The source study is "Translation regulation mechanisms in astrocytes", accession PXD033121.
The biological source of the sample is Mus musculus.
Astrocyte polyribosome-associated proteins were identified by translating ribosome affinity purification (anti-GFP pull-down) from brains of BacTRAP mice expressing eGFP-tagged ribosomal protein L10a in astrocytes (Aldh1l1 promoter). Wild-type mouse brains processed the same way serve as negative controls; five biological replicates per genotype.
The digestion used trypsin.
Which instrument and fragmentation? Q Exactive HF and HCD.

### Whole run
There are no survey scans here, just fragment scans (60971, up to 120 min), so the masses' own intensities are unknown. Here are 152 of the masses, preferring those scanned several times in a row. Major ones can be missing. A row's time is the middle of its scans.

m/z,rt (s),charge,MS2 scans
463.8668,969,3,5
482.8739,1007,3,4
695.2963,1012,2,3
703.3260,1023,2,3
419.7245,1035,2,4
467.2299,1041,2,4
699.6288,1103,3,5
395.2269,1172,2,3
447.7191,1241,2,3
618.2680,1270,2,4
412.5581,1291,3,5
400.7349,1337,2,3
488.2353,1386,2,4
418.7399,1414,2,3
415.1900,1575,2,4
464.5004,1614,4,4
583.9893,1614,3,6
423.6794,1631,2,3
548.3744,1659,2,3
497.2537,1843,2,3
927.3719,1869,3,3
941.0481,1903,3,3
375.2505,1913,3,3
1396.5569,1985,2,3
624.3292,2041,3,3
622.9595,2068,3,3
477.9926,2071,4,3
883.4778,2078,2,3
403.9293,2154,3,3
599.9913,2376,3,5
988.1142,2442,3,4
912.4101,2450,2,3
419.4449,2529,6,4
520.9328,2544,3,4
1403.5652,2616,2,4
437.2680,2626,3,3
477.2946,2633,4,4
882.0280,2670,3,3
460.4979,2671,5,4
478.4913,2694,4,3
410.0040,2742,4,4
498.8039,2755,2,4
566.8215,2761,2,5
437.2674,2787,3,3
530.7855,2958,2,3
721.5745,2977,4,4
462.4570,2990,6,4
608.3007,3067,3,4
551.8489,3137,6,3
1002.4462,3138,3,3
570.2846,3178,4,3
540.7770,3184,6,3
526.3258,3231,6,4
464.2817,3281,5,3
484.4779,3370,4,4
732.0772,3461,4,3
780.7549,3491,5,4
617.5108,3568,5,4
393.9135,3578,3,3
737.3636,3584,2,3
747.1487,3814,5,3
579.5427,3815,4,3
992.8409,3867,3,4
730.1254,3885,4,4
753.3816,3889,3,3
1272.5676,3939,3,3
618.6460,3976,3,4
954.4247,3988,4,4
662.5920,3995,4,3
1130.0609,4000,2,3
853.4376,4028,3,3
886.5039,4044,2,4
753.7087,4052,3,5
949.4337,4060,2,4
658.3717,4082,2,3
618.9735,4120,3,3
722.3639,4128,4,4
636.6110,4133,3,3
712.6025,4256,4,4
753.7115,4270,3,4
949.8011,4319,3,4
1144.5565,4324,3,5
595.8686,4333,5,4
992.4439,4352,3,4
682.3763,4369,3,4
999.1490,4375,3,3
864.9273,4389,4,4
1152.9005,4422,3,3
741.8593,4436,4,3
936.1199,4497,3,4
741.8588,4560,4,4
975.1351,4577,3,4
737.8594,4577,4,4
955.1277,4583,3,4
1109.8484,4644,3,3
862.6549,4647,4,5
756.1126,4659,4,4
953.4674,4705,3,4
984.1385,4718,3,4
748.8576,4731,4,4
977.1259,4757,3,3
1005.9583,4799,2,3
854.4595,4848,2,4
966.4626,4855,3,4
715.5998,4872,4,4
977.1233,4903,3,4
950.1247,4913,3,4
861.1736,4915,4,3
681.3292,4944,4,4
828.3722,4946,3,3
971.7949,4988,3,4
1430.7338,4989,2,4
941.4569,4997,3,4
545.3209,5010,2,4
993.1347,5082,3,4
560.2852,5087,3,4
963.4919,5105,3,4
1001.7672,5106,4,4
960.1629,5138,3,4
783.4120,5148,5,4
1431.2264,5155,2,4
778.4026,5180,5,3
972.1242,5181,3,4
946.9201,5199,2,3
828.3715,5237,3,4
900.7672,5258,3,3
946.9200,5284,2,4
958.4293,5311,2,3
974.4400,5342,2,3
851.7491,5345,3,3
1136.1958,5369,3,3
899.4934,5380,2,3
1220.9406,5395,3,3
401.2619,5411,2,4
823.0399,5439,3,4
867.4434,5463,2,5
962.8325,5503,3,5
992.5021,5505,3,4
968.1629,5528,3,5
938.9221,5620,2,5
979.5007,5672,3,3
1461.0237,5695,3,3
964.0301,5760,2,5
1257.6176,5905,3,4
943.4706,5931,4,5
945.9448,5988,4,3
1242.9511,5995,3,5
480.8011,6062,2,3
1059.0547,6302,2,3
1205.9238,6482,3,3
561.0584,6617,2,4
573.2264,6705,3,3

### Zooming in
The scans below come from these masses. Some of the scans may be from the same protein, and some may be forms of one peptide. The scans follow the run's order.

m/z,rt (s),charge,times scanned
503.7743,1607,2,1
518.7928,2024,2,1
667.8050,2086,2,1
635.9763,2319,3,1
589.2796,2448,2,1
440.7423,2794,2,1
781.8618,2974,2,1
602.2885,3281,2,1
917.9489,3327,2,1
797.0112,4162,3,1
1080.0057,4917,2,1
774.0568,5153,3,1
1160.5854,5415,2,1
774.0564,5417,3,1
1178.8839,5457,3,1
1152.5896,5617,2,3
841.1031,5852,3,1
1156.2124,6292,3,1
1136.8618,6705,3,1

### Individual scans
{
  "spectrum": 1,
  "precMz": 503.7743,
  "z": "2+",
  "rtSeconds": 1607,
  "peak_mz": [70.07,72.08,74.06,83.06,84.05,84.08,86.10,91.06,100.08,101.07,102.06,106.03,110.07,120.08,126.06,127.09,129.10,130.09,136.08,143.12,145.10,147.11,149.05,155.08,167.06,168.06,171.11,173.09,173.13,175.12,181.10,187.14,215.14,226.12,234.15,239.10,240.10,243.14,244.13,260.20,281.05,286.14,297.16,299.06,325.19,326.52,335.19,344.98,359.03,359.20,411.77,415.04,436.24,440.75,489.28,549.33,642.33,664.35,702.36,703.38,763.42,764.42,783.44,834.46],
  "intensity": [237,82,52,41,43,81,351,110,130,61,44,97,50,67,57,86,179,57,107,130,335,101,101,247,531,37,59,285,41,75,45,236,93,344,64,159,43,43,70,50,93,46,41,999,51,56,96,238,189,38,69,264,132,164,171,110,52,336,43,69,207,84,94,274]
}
Likeliest peptide: ATAVDITTSK (prob. 99%)
From: Heat shock 70 kDa protein 12A (Hspa12a, Q8K0U4)
Peak identities: 147.11 y_1, 234.15 y_2, 335.19 y_3, 436.24 y_4, 549.33 y_5, 664.35 y_6, 763.42 y_7, 834.46 y_8, 173.09 b_2, 244.13 b_3, 129.10 y_1-H2O, 130.09 y_1-NH3, 155.08 b_2-H2O, 226.12 b_3-H2O, 325.19 b_4-H2O, 145.10 a_2, 286.14 internal-AVD, 72.08 imm(V), 74.06 imm(T), 84.08 imm(K-NH3), 86.10 imm(L/I)

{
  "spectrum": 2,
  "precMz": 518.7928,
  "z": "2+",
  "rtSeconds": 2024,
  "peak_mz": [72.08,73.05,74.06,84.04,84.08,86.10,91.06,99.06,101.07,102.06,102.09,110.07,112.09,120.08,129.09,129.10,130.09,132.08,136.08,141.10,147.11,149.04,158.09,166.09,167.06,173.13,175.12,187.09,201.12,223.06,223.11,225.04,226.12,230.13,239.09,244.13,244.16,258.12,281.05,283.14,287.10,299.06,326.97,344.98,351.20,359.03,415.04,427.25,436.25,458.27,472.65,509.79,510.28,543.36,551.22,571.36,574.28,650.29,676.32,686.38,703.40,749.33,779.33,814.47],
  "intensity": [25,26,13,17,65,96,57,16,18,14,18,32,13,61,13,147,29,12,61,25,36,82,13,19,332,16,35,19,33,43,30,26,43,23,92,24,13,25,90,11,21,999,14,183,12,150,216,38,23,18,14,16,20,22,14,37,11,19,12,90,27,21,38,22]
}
Likeliest peptide: RTLSIDKGF (prob. 90%)
From: ATP-dependent 6-phosphofructokinase, liver type (Pfkl, P12382)
Peak identities: 166.09 y_1, 223.11 y_2, 351.20 y_3, 458.27 b_4, 571.36 b_5, 686.38 b_6, 814.47 b_7, 436.25 b_8++, 427.25 b_8-H2O++, 543.36 a_5, 509.79 p-H2O++, 510.28 p-NH3++, 74.06 imm(T), 84.08 imm(K-NH3), 86.10 imm(L/I), 112.09 imm(R-NH3), 120.08 imm(F)

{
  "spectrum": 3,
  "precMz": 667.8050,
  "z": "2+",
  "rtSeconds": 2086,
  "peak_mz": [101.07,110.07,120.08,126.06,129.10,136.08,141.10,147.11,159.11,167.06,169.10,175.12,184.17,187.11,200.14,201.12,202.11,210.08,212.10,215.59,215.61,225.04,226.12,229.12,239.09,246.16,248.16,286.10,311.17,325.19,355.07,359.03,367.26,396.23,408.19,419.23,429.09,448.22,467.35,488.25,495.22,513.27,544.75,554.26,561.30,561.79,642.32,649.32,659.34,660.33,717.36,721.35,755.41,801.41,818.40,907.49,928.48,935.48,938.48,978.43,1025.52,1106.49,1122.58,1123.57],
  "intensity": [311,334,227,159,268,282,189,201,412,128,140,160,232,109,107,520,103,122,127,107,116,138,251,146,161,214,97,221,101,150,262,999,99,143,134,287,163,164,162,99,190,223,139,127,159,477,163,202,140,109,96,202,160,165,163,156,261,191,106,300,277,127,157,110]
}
Likeliest peptide: DIQC(+57.02)EQLSDAR (prob. 99%)
From: Ribonuclease inhibitor (Rnh1, Q91VI7)
Peak identities: 175.12 y_1, 246.16 y_2, 448.22 y_4, 561.30 y_5, 818.40 y_7, 978.43 y_8, 1106.49 y_9, 229.12 b_2, 544.75 y_9-H2O++, 201.12 a_2, 101.07 imm(Q)

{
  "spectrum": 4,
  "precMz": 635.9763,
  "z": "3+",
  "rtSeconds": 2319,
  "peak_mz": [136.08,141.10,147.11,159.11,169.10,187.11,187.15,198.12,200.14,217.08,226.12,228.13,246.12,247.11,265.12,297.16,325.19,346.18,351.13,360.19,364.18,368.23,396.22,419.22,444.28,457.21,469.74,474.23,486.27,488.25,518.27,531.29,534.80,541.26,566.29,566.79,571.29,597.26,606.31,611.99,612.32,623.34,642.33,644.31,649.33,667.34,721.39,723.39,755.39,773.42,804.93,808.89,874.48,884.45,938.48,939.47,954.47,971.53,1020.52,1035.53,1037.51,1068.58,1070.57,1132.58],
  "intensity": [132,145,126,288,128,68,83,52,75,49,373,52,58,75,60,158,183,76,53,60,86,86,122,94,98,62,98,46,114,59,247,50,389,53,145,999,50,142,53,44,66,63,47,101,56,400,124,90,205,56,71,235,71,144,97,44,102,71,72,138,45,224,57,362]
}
Likeliest peptide: INPYNGDTFYNQK(+57.02)FK (prob. 60%) or INPYNGDTFYNQKFK(+57.02) (prob. 5%)
From: Immunoglobulin heavy variable V1-20 (Ighv1-20, A0A0A6YX66), if the peptide is right
Peak identities, taking the likeliest candidate: 147.11 y_1, 1132.58 y_8, 566.79 y_8++, 228.13 b_2, 325.19 b_3, 488.25 b_4, 644.31 y_10-NH3++, 200.14 a_2, 136.08 imm(Y)

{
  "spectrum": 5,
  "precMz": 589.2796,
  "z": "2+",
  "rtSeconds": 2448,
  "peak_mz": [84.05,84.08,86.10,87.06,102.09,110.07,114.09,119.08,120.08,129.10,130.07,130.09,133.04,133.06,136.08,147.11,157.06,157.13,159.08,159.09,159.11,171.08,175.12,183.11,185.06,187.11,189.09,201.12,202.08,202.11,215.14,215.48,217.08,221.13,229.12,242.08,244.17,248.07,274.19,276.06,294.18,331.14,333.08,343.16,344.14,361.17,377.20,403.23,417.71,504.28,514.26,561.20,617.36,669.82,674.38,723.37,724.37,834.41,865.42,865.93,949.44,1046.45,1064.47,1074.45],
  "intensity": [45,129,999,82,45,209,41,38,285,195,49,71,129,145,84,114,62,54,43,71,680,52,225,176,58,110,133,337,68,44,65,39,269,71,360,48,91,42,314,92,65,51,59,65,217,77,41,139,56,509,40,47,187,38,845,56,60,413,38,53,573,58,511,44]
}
Likeliest peptide: LDDC(+57.02)GLTEVR (prob. 99%)
From: Ribonuclease inhibitor (Rnh1, Q91VI7)
Peak identities: 175.12 y_1, 274.19 y_2, 403.23 y_3, 504.28 y_4, 617.36 y_5, 674.38 y_6, 834.41 y_7, 417.71 y_7++, 949.44 y_8, 1064.47 y_9, 229.12 b_2, 344.14 b_3, 561.20 b_5, 1046.45 y_9-H2O, 201.12 a_2, 215.14 internal-LT, 248.07 internal-DC(+57.02)-CO, 276.06 internal-DC(+57.02), 331.14 internal-C(+57.02)GL, 333.08 internal-DC(+57.02)G, 84.05 imm(E-H2O), 86.10 imm(L/I), 133.04 imm(C(cam))

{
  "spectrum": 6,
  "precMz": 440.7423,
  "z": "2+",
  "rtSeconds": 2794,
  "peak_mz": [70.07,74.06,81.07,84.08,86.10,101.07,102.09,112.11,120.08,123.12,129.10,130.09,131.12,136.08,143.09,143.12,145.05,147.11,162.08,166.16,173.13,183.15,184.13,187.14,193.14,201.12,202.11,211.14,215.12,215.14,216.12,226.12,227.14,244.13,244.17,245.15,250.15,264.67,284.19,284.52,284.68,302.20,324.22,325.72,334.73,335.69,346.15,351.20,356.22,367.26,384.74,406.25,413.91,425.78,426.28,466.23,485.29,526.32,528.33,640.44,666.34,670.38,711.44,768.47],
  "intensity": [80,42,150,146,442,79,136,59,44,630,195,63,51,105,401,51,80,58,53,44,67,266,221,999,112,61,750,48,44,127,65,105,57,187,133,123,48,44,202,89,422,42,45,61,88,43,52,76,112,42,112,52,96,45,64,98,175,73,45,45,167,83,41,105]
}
Likeliest peptide: TLSIDKGF (prob. 90%)
From: ATP-dependent 6-phosphofructokinase, liver type (Pfkl, P12382)
Peak identities: 351.20 y_3, 466.23 y_4, 666.34 y_6, 215.14 b_2, 74.06 a_1, 187.14 a_2, 84.08 imm(K-NH3), 86.10 imm(L/I), 120.08 imm(F)

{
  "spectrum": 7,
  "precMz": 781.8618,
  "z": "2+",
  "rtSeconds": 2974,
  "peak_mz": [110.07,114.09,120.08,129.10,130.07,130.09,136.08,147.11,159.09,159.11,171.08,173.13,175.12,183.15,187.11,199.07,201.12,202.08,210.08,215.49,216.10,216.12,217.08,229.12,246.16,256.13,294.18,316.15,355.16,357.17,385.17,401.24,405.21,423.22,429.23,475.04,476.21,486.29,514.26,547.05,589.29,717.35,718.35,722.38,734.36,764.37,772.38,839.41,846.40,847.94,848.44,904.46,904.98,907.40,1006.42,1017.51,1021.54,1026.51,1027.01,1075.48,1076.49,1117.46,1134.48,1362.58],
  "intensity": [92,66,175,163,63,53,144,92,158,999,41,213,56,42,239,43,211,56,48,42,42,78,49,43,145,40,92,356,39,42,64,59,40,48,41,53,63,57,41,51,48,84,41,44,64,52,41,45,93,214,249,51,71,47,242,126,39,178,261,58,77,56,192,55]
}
Likeliest peptide: SLDIQC(+57.02)EQLS(+27.99)DAR (prob. 90%)
From: Ribonuclease inhibitor (Rnh1, Q91VI7)
Peak identities: 175.12 y_1, 246.16 y_2, 476.21 y_4, 589.29 y_5, 717.35 y_6, 846.40 y_7, 1006.42 y_8, 1134.48 y_9, 1362.58 y_11, 201.12 b_2, 316.15 b_3, 429.23 b_4, 1117.46 y_9-NH3, 173.13 a_2, 401.24 a_4, 357.17 internal-DIQ

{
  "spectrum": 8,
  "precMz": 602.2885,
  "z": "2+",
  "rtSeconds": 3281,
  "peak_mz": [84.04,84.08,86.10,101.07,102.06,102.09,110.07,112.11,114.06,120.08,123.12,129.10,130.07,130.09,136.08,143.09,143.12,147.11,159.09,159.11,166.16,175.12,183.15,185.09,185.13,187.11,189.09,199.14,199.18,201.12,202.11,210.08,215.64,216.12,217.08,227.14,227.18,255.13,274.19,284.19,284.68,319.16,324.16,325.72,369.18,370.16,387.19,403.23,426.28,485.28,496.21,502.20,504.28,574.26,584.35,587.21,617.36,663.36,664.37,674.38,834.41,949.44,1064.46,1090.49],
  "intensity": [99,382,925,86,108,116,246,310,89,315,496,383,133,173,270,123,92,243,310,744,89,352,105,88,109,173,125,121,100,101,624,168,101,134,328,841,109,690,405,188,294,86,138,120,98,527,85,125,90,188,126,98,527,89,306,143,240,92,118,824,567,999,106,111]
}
Against scan 5, this peptide measures about 26.02 Da heavier. The peaks in common include scan 5's y_2, y_3, y_4, y_5, y_6, y_7, y_8 and y_9. Moved by the same mass: that scan's b_2 to 255.13, b_3 to 370.16, b_5 to 587.21.
Likeliest peptide: (+26.02)-LDDC(+57.02)GLTEVR (prob. 90%)
From: Ribonuclease inhibitor (Rnh1, Q91VI7)
Peak identities: 175.12 y_1, 274.19 y_2, 403.23 y_3, 504.28 y_4, 617.36 y_5, 674.38 y_6, 834.41 y_7, 949.44 y_8, 1064.46 y_9, 255.13 b_2, 370.16 b_3, 587.21 b_5, 112.11 a_1, 227.14 a_2, 84.04 imm(E-H2O), 86.10 imm(L/I), 102.06 imm(E)

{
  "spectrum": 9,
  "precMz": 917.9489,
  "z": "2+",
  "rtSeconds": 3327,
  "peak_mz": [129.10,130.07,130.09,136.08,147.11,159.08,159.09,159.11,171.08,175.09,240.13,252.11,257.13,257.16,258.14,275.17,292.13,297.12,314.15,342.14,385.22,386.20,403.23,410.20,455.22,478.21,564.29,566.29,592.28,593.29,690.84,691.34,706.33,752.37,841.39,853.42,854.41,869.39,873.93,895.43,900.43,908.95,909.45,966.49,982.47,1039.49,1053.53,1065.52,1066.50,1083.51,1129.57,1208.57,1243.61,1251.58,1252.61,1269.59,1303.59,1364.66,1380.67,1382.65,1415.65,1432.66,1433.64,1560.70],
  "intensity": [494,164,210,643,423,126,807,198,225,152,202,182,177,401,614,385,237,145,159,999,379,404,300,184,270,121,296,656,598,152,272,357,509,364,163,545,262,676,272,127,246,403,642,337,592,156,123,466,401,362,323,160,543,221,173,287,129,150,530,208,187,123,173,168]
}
Likeliest peptide: no confident match

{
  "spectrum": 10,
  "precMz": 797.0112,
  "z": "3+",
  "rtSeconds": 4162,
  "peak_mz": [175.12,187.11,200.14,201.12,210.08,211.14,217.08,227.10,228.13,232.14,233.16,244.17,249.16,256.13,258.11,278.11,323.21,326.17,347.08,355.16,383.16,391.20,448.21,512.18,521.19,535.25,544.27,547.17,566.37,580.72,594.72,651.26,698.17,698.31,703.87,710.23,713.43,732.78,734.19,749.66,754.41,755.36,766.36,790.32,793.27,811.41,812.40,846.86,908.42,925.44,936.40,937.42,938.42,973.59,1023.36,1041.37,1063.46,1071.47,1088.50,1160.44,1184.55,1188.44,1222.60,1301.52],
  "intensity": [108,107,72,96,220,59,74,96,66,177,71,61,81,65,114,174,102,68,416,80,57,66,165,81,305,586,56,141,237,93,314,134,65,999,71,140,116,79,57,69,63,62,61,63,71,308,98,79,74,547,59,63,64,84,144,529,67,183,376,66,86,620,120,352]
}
Likeliest peptide: C(+39.99)HEHYTTEFLYNLYSSEGR (prob. 70%)
From: ATP-dependent 6-phosphofructokinase, liver type (Pfkl, P12382), if the peptide is right
Peak identities: 175.12 y_1, 232.14 y_2, 448.21 y_4, 535.25 y_5, 698.31 y_6, 925.44 y_8, 1088.50 y_9, 547.17 b_4, 710.23 b_5, 1041.37 b_8, 521.19 b_8++, 1188.44 b_9, 594.72 b_9++, 1301.52 b_10, 651.26 b_10++, 908.42 y_8-NH3, 1071.47 y_9-NH3, 1184.55 y_10-NH3, 793.27 b_6-H2O, 1023.36 b_8-H2O, 512.18 b_8-H2O++, 1160.44 a_9, 200.14 internal-NL-CO, 217.08 internal-SE, 228.13 internal-NL, 278.11 internal-YN, 391.20 internal-LYN

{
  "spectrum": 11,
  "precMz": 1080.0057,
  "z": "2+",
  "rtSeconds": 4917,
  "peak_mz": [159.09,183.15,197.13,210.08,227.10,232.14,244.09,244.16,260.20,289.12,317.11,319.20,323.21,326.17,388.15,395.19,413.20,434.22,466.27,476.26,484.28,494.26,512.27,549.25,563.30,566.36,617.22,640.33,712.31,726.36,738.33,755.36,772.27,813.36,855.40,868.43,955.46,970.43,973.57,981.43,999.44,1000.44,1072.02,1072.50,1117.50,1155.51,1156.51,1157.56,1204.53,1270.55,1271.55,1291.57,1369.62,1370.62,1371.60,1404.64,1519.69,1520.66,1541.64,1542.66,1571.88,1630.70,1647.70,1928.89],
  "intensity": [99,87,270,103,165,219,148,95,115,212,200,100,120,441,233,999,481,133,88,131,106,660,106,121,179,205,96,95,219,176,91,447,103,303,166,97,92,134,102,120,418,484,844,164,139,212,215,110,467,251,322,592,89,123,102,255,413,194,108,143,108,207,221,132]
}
Likeliest peptide: (+26.02)-LGESVQDLSSFDEYSSELK (prob. 90%)
From: V-type proton ATPase subunit H (Atp6v1h, Q8BVE3)
Peak identities: 260.20 y_2, 476.26 y_4, 563.30 y_5, 726.36 y_6, 855.40 y_7, 970.43 y_8, 1117.50 y_9, 1204.53 y_10, 1291.57 y_11, 1404.64 y_12, 1519.69 y_13, 197.13 b_2, 326.17 b_3, 413.20 b_4, 512.27 b_5, 640.33 b_6, 755.36 b_7, 868.43 b_8, 955.46 b_9, 1630.70 y_14-NH3, 395.19 b_4-H2O, 494.26 b_5-H2O, 738.33 b_7-NH3, 484.28 a_5, 244.09 internal-QD

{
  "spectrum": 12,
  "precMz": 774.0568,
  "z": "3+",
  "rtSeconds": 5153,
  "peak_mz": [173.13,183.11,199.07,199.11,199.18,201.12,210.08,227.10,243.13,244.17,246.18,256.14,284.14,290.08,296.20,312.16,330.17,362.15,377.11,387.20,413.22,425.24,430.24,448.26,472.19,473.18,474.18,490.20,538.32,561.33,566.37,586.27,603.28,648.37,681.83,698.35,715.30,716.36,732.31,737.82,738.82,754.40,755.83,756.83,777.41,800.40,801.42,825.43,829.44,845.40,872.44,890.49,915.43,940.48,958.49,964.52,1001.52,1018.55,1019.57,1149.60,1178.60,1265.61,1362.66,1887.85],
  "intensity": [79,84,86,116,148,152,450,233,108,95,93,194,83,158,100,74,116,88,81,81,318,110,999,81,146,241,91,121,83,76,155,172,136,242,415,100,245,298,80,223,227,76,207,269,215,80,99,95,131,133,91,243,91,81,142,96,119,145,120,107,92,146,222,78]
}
Likeliest peptide: no reliable match

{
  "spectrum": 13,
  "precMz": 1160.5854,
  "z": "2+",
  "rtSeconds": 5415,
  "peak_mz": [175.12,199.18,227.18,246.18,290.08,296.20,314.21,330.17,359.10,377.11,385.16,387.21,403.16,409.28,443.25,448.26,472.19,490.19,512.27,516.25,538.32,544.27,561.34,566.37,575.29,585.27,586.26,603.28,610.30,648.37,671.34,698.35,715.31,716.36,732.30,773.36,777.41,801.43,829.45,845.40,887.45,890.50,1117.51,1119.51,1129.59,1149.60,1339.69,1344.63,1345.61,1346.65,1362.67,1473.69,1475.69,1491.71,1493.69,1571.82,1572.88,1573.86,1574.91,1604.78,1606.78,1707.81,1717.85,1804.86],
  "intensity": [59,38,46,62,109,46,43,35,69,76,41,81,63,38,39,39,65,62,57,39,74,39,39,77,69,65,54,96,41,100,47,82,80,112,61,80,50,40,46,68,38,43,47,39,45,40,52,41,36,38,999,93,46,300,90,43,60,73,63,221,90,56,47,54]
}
Likeliest peptide: LLC(+57.02)ESLLEPGC(+57.02)QLESLW(+31.99)IK (prob. 35%)
From: Ribonuclease inhibitor (Rnh1, Q91VI7), if the peptide is right
Peak identities: 1362.67 y_11, 1491.71 y_12, 1604.78 y_13, 227.18 b_2, 387.21 b_3, 516.25 b_4, 603.28 b_5, 716.36 b_6, 829.45 b_7, 1473.69 y_12-H2O, 585.27 b_5-H2O, 698.35 b_6-H2O, 199.18 a_2, 575.29 a_5, 290.08 internal-C(+57.02)E, 314.21 internal-SLL, 359.10 internal-C(+57.02)ES-H2O, 377.11 internal-C(+57.02)ES, 385.16 internal-LC(+57.02)E-H2O, 403.16 internal-LC(+57.02)E, 443.25 internal-ESLL, 490.19 internal-LC(+57.02)ES

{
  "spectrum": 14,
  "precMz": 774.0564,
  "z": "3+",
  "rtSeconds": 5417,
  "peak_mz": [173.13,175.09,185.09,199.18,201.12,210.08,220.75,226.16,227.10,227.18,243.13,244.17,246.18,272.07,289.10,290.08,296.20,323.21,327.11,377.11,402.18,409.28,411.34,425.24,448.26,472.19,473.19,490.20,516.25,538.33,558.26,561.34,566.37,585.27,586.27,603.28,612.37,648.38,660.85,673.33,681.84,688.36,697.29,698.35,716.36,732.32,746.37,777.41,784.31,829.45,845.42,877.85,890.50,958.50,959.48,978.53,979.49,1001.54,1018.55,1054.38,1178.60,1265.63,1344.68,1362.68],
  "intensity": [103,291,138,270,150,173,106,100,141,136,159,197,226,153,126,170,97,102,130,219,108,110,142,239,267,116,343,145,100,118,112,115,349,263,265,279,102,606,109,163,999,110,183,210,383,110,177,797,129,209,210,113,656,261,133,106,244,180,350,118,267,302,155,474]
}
Likeliest peptide: LLC(+57.02)ESLLEPGC(+57.02)QLESLW(+31.99)IK (prob. 30%)
From: Ribonuclease inhibitor (Rnh1, Q91VI7), if the peptide is right
Peak identities: 1265.63 y_10, 1362.68 y_11, 681.84 y_11++, 227.18 b_2, 516.25 b_4, 603.28 b_5, 829.45 b_7, 958.50 b_8, 1344.68 y_11-H2O, 673.33 y_11-NH3++, 585.27 b_5-H2O, 698.35 b_6-H2O, 199.18 a_2, 377.11 internal-C(+57.02)ES, 402.18 internal-C(+57.02)QL, 490.20 internal-LC(+57.02)ES

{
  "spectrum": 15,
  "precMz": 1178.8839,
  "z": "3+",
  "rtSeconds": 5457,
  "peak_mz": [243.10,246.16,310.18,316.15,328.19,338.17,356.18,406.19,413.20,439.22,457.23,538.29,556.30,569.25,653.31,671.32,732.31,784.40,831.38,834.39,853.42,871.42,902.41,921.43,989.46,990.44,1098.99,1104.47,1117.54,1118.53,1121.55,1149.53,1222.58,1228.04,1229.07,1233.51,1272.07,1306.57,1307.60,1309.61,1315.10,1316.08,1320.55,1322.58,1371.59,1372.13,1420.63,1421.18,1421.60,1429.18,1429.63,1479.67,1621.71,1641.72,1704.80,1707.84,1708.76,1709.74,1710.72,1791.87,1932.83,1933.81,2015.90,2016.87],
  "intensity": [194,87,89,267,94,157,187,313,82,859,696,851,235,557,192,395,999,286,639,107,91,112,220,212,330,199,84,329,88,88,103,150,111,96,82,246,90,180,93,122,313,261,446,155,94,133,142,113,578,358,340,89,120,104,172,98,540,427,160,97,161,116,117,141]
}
Likeliest peptide: KATLTVDTSSSTAYMELNSLTSEDSAVYYC(+57.02)AR (prob. 90%)
From: Immunoglobulin heavy variable 1-36 (Ighv1-36, A0A0A6YXT2)
Peak identities: 246.16 y_2, 406.19 y_3, 569.25 y_4, 732.31 y_5, 831.38 y_6, 902.41 y_7, 989.46 y_8, 1104.47 y_9, 1233.51 y_10, 1320.55 y_11, 1421.60 y_12, 1621.71 y_14, 316.15 internal-TVD

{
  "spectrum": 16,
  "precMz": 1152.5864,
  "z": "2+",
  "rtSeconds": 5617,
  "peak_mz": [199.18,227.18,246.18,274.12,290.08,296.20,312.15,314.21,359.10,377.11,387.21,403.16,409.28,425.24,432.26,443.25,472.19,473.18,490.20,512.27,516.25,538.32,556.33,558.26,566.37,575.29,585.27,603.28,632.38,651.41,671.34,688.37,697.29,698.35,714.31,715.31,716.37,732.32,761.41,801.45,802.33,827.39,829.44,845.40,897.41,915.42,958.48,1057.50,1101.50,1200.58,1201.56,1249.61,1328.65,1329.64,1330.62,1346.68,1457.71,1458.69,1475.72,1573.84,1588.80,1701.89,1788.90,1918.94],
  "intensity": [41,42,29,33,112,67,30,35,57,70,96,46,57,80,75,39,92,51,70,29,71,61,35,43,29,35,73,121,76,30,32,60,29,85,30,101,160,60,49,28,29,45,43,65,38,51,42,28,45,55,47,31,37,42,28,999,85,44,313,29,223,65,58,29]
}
Likeliest peptide: LLC(+57.02)ESLLEP(+15.99)GC(+57.02)QLESLWIK (prob. 20%) or LLC(+57.02)ESLLEPGC(+57.02)QLESLW(+15.99)IK (prob. 15%)
From: Ribonuclease inhibitor (Rnh1, Q91VI7), if the peptide is right
Peak identities, taking the likeliest candidate: 1346.68 y_11, 1475.72 y_12, 1588.80 y_13, 1701.89 y_14, 227.18 b_2, 387.21 b_3, 516.25 b_4, 603.28 b_5, 716.37 b_6, 1457.71 y_12-H2O, 1458.69 y_12-NH3, 585.27 b_5-H2O, 698.35 b_6-H2O, 199.18 a_2, 575.29 a_5, 688.37 a_6, 274.12 internal-LC(+57.02), 290.08 internal-C(+57.02)E, 296.20 internal-SLL-H2O, 314.21 internal-SLL, 359.10 internal-C(+57.02)ES-H2O, 377.11 internal-C(+57.02)ES, 403.16 internal-LC(+57.02)E, 443.25 internal-ESLL, 490.20 internal-LC(+57.02)ES

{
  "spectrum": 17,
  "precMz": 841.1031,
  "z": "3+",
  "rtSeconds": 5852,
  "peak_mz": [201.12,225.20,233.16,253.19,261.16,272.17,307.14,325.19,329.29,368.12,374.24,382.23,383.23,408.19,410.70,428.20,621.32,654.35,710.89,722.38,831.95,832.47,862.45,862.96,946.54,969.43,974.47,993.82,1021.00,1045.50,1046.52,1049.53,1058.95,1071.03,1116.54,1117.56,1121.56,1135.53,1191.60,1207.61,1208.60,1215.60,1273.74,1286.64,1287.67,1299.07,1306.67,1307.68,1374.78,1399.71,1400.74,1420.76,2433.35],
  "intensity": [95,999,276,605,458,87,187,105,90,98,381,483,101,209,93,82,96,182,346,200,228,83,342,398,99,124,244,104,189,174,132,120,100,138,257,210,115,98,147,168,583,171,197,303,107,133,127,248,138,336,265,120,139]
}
Likeliest peptide: (+26.02)-LLEVSDDPQVLAVAAHDVGEYVR (prob. 85%)
From: V-type proton ATPase subunit H (Atp6v1h, Q8BVE3)
Peak identities: 722.38 y_6, 974.47 y_8, 1045.50 y_9, 1116.54 y_10, 1215.60 y_11, 1286.64 y_12, 1399.71 y_13, 862.45 y_16++, 1021.00 y_19++, 1191.60 y_22++, 253.19 b_2, 382.23 b_3, 1306.67 b_12, 410.70 y_7-NH3++, 225.20 a_2, 325.19 internal-PQV, 862.96 y_16++ M+1

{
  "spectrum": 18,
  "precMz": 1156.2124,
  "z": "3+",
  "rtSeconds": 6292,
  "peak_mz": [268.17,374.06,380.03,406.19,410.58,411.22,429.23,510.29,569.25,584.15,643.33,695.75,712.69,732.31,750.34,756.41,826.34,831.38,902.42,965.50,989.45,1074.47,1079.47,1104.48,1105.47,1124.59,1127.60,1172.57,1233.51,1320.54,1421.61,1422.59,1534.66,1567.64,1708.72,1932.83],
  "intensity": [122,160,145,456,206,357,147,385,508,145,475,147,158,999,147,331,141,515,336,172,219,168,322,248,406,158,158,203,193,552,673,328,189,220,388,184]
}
Likeliest peptide: ATLTVDKSSSTAHM(+15.99)ELRSLTSEDSAVYYC(+57.02)AR at M+1 (prob. 85%) or ATLTVDKSSSTAH(+15.99)MELRSLTSEDSAVYYC(+57.02)AR at M+1 (prob. 5%)
From: Immunoglobulin heavy variable V1-20 (Ighv1-20, A0A0A6YX66)
Peak identities, taking the likeliest candidate: 406.19 y_3, 569.25 y_4, 732.31 y_5, 831.38 y_6, 902.42 y_7, 989.45 y_8, 1104.48 y_9, 1233.51 y_10, 1320.54 y_11, 1421.61 y_12, 1534.66 y_13, 268.17 b_3-H2O, 1172.57 b_22-H2O++, 429.23 internal-LTVD

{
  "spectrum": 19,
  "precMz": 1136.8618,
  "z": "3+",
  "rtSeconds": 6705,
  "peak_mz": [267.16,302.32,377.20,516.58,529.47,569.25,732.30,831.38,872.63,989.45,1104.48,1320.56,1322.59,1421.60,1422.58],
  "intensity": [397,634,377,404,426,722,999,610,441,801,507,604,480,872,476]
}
Likeliest peptide: ATLTVDTSSSTAYMELNSLTSEDSAVYYC(+57.02)AR at M+2 (prob. 55%)
From: Immunoglobulin heavy variable 1-36 (Ighv1-36, A0A0A6YXT2), if the peptide is right
Peak identities: 569.25 y_4, 831.38 y_6, 989.45 y_8, 1104.48 y_9, 1320.56 y_11, 1421.60 y_12

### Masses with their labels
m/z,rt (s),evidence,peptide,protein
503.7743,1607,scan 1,ATAVDITTSK,Hspa12a
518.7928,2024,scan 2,RTLSIDKGF,Pfkl
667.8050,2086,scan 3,DIQC(+57.02)EQLSDAR,Rnh1
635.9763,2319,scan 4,INPYNGDTFYNQK(+57.02)FK (uncertain),"Ighv1-20, if the peptide is right"
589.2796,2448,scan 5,LDDC(+57.02)GLTEVR,Rnh1
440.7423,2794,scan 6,TLSIDKGF,Pfkl
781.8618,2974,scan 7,SLDIQC(+57.02)EQLS(+27.99)DAR,Rnh1
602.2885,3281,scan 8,(+26.02)-LDDC(+57.02)GLTEVR,Rnh1
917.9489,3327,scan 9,no label,-
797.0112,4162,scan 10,C(+39.99)HEHYTTEFLYNLYSSEGR (uncertain),"Pfkl, if the peptide is right"
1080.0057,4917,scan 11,(+26.02)-LGESVQDLSSFDEYSSELK,Atp6v1h
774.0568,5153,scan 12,no label,-
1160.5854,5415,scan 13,LLC(+57.02)ESLLEPGC(+57.02)QLESLW(+31.99)IK (only a guess),"Rnh1, if the peptide is right"
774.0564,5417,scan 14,LLC(+57.02)ESLLEPGC(+57.02)QLESLW(+31.99)IK (only a guess),"Rnh1, if the peptide is right"
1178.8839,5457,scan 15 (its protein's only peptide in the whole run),KATLTVDTSSSTAYMELNSLTSEDSAVYYC(+57.02)AR,Ighv1-36 (rests on one peptide)
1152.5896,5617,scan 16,LLC(+57.02)ESLLEP(+15.99)GC(+57.02)QLESLWIK (only a guess),"Rnh1, if the peptide is right"
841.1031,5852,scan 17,(+26.02)-LLEVSDDPQVLAVAAHDVGEYVR,Atp6v1h
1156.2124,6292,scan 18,ATLTVDKSSSTAHM(+15.99)ELRSLTSEDSAVYYC(+57.02)AR at M+1 (site uncertain),Ighv1-20
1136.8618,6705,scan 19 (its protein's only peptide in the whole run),ATLTVDTSSSTAYMELNSLTSEDSAVYYC(+57.02)AR at M+2 (uncertain),"Ighv1-36, if the peptide is right (rests on one peptide)"

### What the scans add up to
- Scans 2 and 6: 2 peptides of ATP-dependent 6-phosphofructokinase, liver type (Pfkl, P12382). These scans cover residues 772-780 of its 780 residues. Scan 10 may belong here too.
- Scans 3, 5, 7 and 8: 3 peptides of Ribonuclease inhibitor (Rnh1, Q91VI7). These scans cover residues 2-14 and 30-39 of its 456 residues. Scans 13, 14 and 16 may belong here too.
- Scans 11 and 17: 2 peptides of V-type proton ATPase subunit H (Atp6v1h, Q8BVE3). These scans cover residues 342-360 and 397-419 of its 483 residues.